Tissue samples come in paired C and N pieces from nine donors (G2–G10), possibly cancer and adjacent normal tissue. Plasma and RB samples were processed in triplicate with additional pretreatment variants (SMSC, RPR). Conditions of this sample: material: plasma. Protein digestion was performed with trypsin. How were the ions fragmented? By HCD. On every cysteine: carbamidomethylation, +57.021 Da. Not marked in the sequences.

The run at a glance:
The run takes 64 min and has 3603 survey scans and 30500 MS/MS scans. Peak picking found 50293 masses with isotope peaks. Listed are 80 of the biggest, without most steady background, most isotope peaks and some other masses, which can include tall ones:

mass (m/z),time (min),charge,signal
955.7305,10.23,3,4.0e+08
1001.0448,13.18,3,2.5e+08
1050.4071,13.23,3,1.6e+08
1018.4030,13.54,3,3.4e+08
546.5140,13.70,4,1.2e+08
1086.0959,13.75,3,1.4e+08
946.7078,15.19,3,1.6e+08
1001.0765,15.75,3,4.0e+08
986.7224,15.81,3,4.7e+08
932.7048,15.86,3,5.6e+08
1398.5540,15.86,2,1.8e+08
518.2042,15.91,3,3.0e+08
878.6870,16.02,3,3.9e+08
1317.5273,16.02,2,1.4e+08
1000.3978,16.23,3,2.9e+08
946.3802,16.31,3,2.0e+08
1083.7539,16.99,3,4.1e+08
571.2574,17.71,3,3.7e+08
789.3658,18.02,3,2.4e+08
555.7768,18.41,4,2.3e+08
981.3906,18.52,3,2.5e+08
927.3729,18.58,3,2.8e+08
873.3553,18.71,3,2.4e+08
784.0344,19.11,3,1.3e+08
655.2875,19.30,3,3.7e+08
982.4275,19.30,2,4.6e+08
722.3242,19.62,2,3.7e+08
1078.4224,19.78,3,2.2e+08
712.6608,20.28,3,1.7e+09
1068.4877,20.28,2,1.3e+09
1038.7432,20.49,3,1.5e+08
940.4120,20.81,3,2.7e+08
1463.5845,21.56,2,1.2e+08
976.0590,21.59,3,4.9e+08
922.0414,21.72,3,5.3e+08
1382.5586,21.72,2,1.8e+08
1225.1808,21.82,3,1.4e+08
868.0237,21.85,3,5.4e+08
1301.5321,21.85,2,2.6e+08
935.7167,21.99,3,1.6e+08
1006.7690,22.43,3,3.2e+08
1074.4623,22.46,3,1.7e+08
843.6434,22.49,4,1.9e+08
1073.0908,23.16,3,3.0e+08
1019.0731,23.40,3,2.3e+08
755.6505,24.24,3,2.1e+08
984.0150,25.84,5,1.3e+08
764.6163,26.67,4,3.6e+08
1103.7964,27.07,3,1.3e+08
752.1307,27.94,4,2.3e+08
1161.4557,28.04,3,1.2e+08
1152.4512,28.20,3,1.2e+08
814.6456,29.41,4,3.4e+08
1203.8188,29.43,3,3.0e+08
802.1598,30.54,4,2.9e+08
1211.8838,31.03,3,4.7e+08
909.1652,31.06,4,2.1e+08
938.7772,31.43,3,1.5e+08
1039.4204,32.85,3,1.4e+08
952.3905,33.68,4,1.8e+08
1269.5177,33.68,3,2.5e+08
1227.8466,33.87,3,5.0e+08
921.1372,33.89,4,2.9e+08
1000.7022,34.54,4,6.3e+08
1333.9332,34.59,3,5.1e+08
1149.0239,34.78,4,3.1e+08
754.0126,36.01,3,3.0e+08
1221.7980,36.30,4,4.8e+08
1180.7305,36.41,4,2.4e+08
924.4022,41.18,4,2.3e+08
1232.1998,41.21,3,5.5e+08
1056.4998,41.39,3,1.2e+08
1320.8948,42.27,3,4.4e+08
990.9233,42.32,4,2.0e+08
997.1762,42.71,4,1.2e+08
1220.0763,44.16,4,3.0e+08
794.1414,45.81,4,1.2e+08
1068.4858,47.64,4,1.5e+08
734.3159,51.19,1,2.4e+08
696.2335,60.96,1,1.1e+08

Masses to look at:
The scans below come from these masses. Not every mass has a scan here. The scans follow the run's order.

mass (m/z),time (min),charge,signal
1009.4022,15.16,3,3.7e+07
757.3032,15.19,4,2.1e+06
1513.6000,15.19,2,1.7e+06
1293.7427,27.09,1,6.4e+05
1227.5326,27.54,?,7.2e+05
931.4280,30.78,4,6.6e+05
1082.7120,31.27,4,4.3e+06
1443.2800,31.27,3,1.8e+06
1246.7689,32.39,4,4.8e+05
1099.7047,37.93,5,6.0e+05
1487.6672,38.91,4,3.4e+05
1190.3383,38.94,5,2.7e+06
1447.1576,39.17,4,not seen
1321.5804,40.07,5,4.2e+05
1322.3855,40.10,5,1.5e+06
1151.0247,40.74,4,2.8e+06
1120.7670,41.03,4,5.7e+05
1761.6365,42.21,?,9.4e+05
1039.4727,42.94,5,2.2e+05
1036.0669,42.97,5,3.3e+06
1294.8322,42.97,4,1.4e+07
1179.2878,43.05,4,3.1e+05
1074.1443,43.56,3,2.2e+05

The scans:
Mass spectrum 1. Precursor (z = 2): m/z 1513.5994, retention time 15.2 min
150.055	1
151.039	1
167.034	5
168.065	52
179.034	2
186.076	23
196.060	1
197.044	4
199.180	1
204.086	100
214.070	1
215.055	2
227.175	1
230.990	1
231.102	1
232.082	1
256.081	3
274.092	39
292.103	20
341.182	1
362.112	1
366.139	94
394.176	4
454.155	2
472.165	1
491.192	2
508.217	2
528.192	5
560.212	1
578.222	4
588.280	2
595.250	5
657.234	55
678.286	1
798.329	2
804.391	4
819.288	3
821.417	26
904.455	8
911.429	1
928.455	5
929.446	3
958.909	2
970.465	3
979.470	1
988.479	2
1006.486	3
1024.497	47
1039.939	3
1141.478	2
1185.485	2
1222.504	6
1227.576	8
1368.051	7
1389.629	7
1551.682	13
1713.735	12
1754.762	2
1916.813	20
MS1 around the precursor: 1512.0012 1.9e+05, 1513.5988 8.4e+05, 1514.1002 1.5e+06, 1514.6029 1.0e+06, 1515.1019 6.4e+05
Explained peaks: [(168.07, "ox HexNAc-2H2O"), (186.08, "ox HexNAc-H2O"), (199.18, "a2"), (204.09, "ox HexNAc"), (227.18, "b2"), (274.09, "ox NeuAc-H2O"), (292.10, "ox NeuAc"), (362.11, "int. SNC"), (366.14, "ox HexHexNAc"), (394.18, "y3"), (491.19, "y4-NH3"), (508.22, "y4"), (528.19, "ox Hex2HexNAc"), (578.22, "y5-NH3"), (588.28, "b5"), (595.25, "y5"), (657.23, "ox HexHexNAcNeuAc"), (821.42, "Y0"), (1024.50, "Y1"), (1227.58, "Y2"), (1389.63, "Y3"), (1551.68, "Y4"), (1713.74, "Y5")]
Possible sequences:
#1 LISN[+2204.7724]CSK | probable

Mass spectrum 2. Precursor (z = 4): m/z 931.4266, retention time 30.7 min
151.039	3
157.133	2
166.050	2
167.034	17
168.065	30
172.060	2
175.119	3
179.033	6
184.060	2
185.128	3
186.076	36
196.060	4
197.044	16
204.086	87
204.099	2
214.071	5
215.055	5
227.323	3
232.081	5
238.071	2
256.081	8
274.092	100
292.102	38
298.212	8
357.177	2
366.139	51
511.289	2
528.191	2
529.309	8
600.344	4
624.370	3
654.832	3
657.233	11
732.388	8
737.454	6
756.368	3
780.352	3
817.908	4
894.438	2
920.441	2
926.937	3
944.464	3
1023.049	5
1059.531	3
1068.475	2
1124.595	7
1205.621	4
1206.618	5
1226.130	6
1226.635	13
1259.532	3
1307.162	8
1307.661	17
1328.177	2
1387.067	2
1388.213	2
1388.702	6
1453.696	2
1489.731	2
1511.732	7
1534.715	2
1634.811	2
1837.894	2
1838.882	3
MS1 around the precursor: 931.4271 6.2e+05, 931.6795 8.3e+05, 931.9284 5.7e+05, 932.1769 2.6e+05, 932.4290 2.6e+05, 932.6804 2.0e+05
Explained peaks: none
Possible sequences: none found

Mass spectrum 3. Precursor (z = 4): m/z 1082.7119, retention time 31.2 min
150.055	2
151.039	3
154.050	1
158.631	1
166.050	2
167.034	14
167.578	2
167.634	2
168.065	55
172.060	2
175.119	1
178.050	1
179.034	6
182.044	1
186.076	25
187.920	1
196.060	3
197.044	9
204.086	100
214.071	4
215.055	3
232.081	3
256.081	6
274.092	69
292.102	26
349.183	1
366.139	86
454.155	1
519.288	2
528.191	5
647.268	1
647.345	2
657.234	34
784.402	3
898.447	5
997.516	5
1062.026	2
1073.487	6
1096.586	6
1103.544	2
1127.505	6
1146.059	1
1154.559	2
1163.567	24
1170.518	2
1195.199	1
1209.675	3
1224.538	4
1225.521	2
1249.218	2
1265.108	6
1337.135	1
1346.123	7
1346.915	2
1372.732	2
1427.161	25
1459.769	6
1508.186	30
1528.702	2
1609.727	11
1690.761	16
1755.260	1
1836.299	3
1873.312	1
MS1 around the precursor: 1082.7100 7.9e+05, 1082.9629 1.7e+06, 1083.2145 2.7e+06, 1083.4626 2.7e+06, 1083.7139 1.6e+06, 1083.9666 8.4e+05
Explained peaks: [(168.07, "ox HexNAc-2H2O"), (175.12, "y1"), (186.08, "ox HexNAc-H2O"), (204.09, "ox HexNAc"), (274.09, "ox NeuAc-H2O"), (292.10, "ox NeuAc"), (349.18, "y3"), (366.14, "ox HexHexNAc"), (519.29, "y5"), (528.19, "ox Hex2HexNAc"), (647.27, "b6-NH3"), (647.35, "y6"), (657.23, "ox HexHexNAcNeuAc"), (784.40, "y7"), (898.45, "y8"), (997.52, "y9"), (1062.03, "Y0 2+"), (1096.59, "y10"), (1163.57, "Y1 2+"), (1209.68, "y11"), (1265.11, "Y2 2+"), (1346.12, "Y3 2+"), (1372.73, "y12"), (1427.16, "Y4 2+"), (1459.77, "y13"), (1508.19, "Y5 2+")]
Possible sequences:
#1 EGYSN[+2204.7724]ISYIVVNHQGISSR | probable

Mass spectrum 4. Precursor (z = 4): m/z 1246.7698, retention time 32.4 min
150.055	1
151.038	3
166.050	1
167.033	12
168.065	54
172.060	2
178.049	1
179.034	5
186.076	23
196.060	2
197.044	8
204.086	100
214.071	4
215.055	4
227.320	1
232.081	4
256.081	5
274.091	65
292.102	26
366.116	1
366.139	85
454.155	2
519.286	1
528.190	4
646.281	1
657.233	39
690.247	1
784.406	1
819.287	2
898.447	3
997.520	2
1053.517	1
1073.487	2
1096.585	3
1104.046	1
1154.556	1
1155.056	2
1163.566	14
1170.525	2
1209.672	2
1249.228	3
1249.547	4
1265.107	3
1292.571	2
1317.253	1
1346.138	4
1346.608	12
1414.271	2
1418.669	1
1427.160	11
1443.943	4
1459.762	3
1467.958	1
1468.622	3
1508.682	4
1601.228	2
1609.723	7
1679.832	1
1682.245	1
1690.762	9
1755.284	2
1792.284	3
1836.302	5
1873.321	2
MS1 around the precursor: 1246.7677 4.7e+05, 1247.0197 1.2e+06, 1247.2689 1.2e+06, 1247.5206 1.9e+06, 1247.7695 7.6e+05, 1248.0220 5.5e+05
Explained peaks: [(168.07, "ox HexNAc-2H2O"), (186.08, "ox HexNAc-H2O"), (204.09, "ox HexNAc"), (274.09, "ox NeuAc-H2O"), (292.10, "ox NeuAc"), (366.14, "ox HexHexNAc"), (519.29, "y5"), (528.19, "ox Hex2HexNAc"), (646.28, "b6-H2O"), (657.23, "ox HexHexNAcNeuAc"), (784.41, "y7"), (898.45, "y8"), (997.52, "y9"), (1096.59, "y10"), (1163.57, "Y1 2+"), (1209.67, "y11"), (1265.11, "Y2 2+"), (1346.14, "Y3 2+"), (1427.16, "Y4 2+"), (1459.76, "y13")]
Possible sequences:
#1 EGYSN[+2861.0001]ISYIVVNHQGISSR | probable

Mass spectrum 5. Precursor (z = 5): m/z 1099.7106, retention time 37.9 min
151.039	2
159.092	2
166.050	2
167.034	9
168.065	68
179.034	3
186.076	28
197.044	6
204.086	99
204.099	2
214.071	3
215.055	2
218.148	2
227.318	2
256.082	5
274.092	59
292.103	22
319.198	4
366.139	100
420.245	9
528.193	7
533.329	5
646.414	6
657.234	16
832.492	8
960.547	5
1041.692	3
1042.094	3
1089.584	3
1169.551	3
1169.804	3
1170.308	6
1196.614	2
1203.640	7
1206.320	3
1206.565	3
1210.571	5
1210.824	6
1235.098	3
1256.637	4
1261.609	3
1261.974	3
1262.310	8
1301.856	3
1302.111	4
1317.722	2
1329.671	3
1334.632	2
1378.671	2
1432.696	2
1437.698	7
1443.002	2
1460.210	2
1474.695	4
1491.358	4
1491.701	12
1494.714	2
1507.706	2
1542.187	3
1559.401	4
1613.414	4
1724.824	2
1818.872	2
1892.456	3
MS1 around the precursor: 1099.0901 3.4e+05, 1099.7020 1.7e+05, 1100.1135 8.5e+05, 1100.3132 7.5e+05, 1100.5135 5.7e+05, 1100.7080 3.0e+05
Explained peaks: [(159.09, "Imm-W"), (168.07, "ox HexNAc-2H2O"), (186.08, "ox HexNAc-H2O"), (204.09, "ox HexNAc"), (218.15, "y2"), (274.09, "ox NeuAc-H2O"), (292.10, "ox NeuAc"), (319.20, "y3"), (366.14, "ox HexHexNAc"), (420.25, "y4"), (528.19, "ox Hex2HexNAc"), (533.33, "y5"), (646.41, "y6"), (657.23, "ox HexHexNAcNeuAc"), (832.49, "y7"), (960.55, "y8"), (1089.58, "y9"), (1203.64, "y10"), (1261.97, "Y1 3+"), (1262.31, "Y1 3+ M+1"), (1329.67, "Y2 3+"), (1437.70, "Y4 3+"), (1892.46, "Y1 2+")]
Possible sequences:
#1 GSFPWQAKMVSHHN[+1913.6770]LTTGATLINEQWLLTTAK | probable

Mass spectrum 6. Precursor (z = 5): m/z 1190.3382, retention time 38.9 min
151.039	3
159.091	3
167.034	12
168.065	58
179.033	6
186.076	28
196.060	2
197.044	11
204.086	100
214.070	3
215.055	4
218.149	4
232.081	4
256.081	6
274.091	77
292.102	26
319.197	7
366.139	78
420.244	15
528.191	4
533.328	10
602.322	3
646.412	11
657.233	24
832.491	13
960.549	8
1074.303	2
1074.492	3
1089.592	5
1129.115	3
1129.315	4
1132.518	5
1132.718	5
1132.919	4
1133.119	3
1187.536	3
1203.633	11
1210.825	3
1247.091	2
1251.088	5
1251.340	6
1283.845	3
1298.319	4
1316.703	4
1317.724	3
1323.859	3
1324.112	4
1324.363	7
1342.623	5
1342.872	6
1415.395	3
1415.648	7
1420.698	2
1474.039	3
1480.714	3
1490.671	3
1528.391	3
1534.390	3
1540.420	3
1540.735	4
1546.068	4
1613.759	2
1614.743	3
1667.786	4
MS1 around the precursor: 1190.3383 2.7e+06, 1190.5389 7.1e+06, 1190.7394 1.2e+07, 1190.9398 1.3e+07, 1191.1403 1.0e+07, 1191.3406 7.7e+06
Explained peaks: none
Possible sequences: unassigned

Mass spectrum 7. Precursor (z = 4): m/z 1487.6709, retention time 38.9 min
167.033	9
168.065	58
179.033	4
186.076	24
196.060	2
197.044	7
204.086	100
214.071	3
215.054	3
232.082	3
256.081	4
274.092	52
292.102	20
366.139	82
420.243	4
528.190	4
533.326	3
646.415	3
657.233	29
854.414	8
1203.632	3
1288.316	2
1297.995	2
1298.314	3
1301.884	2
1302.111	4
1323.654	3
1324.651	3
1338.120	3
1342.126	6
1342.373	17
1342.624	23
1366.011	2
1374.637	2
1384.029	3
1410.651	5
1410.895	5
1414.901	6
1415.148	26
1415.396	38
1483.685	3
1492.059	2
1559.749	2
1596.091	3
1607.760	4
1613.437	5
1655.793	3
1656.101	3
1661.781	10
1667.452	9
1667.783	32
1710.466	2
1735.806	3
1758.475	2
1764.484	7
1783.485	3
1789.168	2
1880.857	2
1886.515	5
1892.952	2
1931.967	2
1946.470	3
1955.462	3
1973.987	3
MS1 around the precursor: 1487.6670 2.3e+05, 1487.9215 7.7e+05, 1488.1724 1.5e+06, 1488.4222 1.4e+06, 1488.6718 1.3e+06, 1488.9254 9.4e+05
Explained peaks: none
Possible sequences: unidentified

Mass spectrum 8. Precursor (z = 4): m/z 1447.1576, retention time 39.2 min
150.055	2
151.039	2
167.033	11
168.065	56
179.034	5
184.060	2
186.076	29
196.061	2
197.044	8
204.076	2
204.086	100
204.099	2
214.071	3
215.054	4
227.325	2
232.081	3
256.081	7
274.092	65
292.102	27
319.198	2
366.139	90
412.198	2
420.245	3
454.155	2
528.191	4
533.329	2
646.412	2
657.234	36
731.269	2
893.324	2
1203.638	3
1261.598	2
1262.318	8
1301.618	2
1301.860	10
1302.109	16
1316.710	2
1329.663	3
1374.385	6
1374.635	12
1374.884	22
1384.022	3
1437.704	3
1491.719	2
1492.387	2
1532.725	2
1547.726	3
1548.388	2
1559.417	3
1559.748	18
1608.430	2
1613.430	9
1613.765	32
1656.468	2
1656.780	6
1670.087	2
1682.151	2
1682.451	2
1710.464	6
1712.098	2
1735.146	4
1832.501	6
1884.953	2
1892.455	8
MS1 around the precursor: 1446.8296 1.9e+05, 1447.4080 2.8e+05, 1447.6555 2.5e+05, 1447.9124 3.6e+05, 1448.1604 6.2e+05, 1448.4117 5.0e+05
Explained peaks: none
Possible sequences: no confident match

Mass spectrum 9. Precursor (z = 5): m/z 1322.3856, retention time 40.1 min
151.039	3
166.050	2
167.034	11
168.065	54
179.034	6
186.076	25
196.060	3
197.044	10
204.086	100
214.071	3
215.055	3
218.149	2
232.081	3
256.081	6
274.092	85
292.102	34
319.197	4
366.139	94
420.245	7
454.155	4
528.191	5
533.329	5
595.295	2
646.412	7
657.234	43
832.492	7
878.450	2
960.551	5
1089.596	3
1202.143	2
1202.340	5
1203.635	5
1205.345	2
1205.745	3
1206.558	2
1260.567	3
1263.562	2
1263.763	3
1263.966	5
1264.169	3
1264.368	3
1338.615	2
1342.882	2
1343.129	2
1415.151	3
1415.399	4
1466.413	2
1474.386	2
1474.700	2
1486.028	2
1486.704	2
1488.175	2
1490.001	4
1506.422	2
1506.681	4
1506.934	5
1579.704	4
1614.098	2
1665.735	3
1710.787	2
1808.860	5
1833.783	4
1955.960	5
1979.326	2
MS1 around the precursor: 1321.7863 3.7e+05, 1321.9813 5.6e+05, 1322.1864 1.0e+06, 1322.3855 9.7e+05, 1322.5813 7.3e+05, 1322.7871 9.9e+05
Explained peaks: none
Possible sequences: no confident match

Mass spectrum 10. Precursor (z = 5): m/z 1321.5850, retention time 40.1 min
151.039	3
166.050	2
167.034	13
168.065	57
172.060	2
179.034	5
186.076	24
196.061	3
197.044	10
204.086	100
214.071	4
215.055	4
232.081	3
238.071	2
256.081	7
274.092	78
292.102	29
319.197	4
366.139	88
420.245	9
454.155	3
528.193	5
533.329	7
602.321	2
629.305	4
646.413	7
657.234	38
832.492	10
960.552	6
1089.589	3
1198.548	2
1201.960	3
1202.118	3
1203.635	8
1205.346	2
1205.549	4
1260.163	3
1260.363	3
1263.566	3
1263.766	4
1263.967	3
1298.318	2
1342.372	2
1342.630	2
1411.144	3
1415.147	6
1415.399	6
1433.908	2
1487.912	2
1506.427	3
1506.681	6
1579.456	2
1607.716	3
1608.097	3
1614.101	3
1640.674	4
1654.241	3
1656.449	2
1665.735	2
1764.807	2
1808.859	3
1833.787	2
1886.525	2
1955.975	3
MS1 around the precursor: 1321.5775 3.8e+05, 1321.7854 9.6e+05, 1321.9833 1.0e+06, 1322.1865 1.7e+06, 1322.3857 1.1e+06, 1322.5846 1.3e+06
Explained peaks: none
Possible sequences: no reliable match

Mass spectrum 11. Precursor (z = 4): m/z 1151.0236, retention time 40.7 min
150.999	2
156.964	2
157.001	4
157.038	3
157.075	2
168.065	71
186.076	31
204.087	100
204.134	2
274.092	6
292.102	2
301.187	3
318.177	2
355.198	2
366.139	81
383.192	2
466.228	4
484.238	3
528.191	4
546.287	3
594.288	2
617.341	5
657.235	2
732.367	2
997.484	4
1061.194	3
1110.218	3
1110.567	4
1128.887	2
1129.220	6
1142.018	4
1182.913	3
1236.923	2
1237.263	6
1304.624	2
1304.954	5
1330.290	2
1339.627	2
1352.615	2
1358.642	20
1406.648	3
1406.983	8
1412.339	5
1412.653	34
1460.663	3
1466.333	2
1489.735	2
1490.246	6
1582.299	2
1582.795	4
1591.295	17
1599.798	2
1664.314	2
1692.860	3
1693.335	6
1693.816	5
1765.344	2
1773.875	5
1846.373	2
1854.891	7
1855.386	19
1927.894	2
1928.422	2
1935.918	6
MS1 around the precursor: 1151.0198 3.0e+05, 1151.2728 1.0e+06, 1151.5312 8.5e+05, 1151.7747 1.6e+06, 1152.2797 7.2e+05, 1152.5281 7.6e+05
Explained peaks: [(168.07, "ox HexNAc-2H2O"), (186.08, "ox HexNAc-H2O"), (204.09, "ox HexNAc"), (204.13, "y2"), (318.18, "y3"), (366.14, "ox HexHexNAc"), (528.19, "ox Hex2HexNAc"), (617.34, "y5"), (732.37, "y6"), (997.48, "y8"), (1061.19, "Y1 3+"), (1110.57, "y9"), (1128.89, "Y2 3+"), (1129.22, "Y2 3+ M+1"), (1182.91, "Y3 3+"), (1236.92, "Y4 3+"), (1237.26, "Y4 3+ M+1"), (1352.62, "b11-NH3"), (1591.30, "Y1 2+"), (1854.89, "Y4 2+"), (1855.39, "Y4 2+ M+1"), (1935.92, "Y5 2+")]
Possible sequences:
#1 EEQYNSTYRVVSVLTVLHQDWLNGK plus an N-glycan near 1623 Da; its composition is open | probable

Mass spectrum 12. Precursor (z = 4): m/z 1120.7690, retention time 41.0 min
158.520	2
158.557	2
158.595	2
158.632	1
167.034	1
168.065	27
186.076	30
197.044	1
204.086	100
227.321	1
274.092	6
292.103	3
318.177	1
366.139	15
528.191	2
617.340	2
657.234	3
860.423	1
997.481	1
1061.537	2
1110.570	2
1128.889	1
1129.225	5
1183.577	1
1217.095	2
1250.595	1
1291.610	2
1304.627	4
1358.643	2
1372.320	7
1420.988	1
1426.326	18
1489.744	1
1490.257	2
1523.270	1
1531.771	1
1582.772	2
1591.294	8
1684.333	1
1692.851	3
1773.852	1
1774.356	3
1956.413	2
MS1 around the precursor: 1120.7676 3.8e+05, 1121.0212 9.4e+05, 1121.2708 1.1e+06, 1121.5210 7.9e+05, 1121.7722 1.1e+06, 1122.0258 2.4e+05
Explained peaks: [(168.07, "ox HexNAc-2H2O"), (186.08, "ox HexNAc-H2O"), (204.09, "ox HexNAc"), (318.18, "y3"), (366.14, "ox HexHexNAc"), (528.19, "ox Hex2HexNAc"), (617.34, "y5"), (860.42, "y7"), (997.48, "y8"), (1110.57, "y9"), (1128.89, "Y2 3+"), (1129.23, "Y2 3+ M+1"), (1489.74, "Y0 2+"), (1490.26, "Y0 2+ M+1"), (1591.29, "Y1 2+"), (1773.85, "Y3 2+"), (1774.36, "Y3 2+ M+1")]
Possible sequences:
#1 EEQYNSTYRVVSVLTVLHQDWLNGK, glycosylated (about 1502 Da of glycan, composition uncertain) | probable

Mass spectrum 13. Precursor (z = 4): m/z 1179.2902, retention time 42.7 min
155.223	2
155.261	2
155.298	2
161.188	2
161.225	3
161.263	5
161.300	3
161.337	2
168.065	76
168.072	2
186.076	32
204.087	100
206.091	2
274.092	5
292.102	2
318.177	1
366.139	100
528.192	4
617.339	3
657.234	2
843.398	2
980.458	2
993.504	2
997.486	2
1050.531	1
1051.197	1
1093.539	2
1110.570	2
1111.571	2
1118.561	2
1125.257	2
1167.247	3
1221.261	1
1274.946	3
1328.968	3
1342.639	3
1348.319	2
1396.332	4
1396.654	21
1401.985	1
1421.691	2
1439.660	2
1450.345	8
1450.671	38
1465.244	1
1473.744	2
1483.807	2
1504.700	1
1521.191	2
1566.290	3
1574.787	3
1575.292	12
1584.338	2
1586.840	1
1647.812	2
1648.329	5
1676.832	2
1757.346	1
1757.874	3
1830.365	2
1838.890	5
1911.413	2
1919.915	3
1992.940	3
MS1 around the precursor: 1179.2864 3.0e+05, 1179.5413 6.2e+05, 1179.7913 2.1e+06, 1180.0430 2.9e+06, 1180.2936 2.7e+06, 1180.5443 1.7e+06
Explained peaks: none
Possible sequences: no confident match

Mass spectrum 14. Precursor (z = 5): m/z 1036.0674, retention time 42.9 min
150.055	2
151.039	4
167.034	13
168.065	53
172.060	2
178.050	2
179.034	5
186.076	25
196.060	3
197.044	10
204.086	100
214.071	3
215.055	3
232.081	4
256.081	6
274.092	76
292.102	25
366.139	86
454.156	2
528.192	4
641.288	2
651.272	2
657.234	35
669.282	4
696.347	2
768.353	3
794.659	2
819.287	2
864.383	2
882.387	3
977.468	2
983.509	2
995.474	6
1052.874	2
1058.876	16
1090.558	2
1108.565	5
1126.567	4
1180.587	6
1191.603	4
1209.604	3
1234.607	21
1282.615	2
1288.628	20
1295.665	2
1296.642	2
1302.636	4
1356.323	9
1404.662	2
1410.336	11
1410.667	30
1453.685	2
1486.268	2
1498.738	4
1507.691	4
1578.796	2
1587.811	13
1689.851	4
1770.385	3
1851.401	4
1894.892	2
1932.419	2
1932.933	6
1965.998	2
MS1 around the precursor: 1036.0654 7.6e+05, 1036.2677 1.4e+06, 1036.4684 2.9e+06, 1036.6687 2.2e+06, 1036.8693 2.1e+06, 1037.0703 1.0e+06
Explained peaks: [(168.07, "ox HexNAc-2H2O"), (186.08, "ox HexNAc-H2O"), (204.09, "ox HexNAc"), (274.09, "ox NeuAc-H2O"), (292.10, "ox NeuAc"), (366.14, "ox HexHexNAc"), (528.19, "ox Hex2HexNAc"), (641.29, "a6"), (651.27, "b6-H2O"), (657.23, "ox HexHexNAcNeuAc"), (669.28, "b6"), (696.35, "y5"), (768.35, "b7"), (864.38, "b8-H2O"), (882.39, "b8"), (977.47, "b9-H2O"), (995.47, "b9"), (1058.88, "Y1 3+"), (1090.56, "b10-H2O"), (1108.57, "b10"), (1126.57, "Y2 3+"), (1180.59, "y9-H2O"), (1191.60, "b11-H2O"), (1209.60, "b11"), (1234.61, "Y4 3+"), (1288.63, "b12-H2O"), (1295.67, "y10"), (1486.27, "Y0 2+"), (1587.81, "Y1 2+"), (1770.39, "Y3 2+"), (1851.40, "Y4 2+"), (1932.42, "Y5 2+"), (1932.93, "Y5 2+ M+1")]
Possible sequences:
#1 ESVTDHVNLITPLEKPLQN[+2204.7724]FTLCFR | probable

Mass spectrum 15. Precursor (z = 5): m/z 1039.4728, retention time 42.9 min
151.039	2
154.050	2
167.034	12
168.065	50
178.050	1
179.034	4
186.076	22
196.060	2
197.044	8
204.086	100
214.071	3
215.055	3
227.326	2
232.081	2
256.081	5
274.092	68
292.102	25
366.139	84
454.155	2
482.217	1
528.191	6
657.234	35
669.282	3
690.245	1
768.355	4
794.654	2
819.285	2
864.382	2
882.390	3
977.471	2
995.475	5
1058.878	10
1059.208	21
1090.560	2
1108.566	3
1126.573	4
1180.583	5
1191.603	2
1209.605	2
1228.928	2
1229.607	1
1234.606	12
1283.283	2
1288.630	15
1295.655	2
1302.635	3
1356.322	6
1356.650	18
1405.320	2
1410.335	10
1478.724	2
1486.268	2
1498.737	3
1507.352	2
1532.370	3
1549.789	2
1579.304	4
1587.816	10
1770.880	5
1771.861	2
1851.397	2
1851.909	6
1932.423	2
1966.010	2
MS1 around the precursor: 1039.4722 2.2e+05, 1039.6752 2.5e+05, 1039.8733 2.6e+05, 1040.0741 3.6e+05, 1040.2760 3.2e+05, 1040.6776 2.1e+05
Explained peaks: [(168.07, "ox HexNAc-2H2O"), (186.08, "ox HexNAc-H2O"), (204.09, "ox HexNAc"), (274.09, "ox NeuAc-H2O"), (292.10, "ox NeuAc"), (366.14, "ox HexHexNAc"), (482.22, "y3"), (528.19, "ox Hex2HexNAc"), (657.23, "ox HexHexNAcNeuAc"), (669.28, "b6"), (768.36, "b7"), (864.38, "b8-H2O"), (882.39, "b8"), (977.47, "b9-H2O"), (995.48, "b9"), (1058.88, "Y1 3+"), (1059.21, "Y1 3+ M+1"), (1090.56, "b10-H2O"), (1108.57, "b10"), (1126.57, "Y2 3+"), (1180.58, "y9-H2O"), (1191.60, "b11-H2O"), (1209.61, "b11"), (1234.61, "Y4 3+"), (1288.63, "b12-H2O"), (1295.66, "y10"), (1486.27, "Y0 2+"), (1587.82, "Y1 2+"), (1851.40, "Y4 2+"), (1851.91, "Y4 2+ M+1"), (1932.42, "Y5 2+")]
Possible sequences:
#1 ESVTDHVNLITPLEKPLQNFTLCFR with an N-glycan of about 2222 Da, composition not settled | probable

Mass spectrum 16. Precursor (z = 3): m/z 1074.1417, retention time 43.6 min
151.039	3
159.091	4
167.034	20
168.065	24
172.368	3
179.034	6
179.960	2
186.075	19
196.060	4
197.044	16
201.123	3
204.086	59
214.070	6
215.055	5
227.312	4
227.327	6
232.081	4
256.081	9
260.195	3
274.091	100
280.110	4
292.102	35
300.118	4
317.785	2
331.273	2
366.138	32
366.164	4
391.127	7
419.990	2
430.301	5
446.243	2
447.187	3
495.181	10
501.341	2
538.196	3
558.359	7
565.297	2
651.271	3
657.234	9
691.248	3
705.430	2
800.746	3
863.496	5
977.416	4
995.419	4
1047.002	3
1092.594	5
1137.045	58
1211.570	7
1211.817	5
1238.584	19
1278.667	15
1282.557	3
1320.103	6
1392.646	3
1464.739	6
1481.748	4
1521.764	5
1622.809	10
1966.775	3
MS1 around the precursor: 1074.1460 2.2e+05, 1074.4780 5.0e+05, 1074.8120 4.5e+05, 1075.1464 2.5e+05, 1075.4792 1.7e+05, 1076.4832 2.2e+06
Explained peaks: [(159.09, "Imm-W"), (168.07, "ox HexNAc-2H2O"), (186.08, "ox HexNAc-H2O"), (204.09, "ox HexNAc"), (260.20, "y2"), (274.09, "ox NeuAc-H2O"), (292.10, "ox NeuAc"), (366.14, "ox HexHexNAc"), (391.13, "b3"), (430.30, "y4"), (501.34, "y5"), (538.20, "b4"), (558.36, "y6"), (651.27, "b5"), (657.23, "ox HexHexNAcNeuAc"), (705.43, "y7"), (863.50, "y9"), (977.42, "b8-H2O"), (995.42, "b8"), (1092.59, "y11"), (1137.05, "Y0 2+"), (1238.58, "Y1 2+"), (1278.67, "y13"), (1282.56, "b11"), (1464.74, "y14"), (1521.76, "y15"), (1622.81, "y16")]
Possible sequences:
#1 TECFITGWGETQGTFGAGLLK plus O-linked sugar of composition HexNAc1Hex1NeuAc2 (+947.323 Da), site not determined | probable

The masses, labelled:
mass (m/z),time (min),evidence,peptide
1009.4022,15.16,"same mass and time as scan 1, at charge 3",LISN[+2204.7724]CSK
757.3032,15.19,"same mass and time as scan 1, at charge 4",LISN[+2204.7724]CSK
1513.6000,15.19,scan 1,LISN[+2204.7724]CSK
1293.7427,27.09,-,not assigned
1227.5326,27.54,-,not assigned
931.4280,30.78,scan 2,not assigned
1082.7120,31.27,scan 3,EGYSN[+2204.7724]ISYIVVNHQGISSR
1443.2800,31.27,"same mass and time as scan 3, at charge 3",EGYSN[+2204.7724]ISYIVVNHQGISSR
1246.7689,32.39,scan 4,EGYSN[+2861.0001]ISYIVVNHQGISSR
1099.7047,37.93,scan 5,GSFPWQAKMVSHHN[+1913.6770]LTTGATLINEQWLLTTAK
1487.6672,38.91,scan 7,not assigned
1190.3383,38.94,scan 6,not assigned
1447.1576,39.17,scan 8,not assigned
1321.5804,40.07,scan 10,not assigned
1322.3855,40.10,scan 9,not assigned
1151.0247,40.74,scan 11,EEQYNSTYRVVSVLTVLHQDWLNGK carrying about 1623 Da of N-glycan of unsettled composition
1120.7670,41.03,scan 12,"EEQYNSTYRVVSVLTVLHQDWLNGK with an N-glycan of about 1502 Da, composition not settled"
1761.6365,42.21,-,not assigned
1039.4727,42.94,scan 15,"ESVTDHVNLITPLEKPLQNFTLCFR, glycosylated (about 2222 Da of glycan, composition uncertain)"
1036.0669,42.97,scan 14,ESVTDHVNLITPLEKPLQN[+2204.7724]FTLCFR
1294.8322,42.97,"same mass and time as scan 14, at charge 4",ESVTDHVNLITPLEKPLQN[+2204.7724]FTLCFR
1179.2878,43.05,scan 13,not assigned
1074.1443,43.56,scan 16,"TECFITGWGETQGTFGAGLLK, carrying O-linked sugar of composition HexNAc1Hex1NeuAc2 (+947.323 Da) at an undetermined site"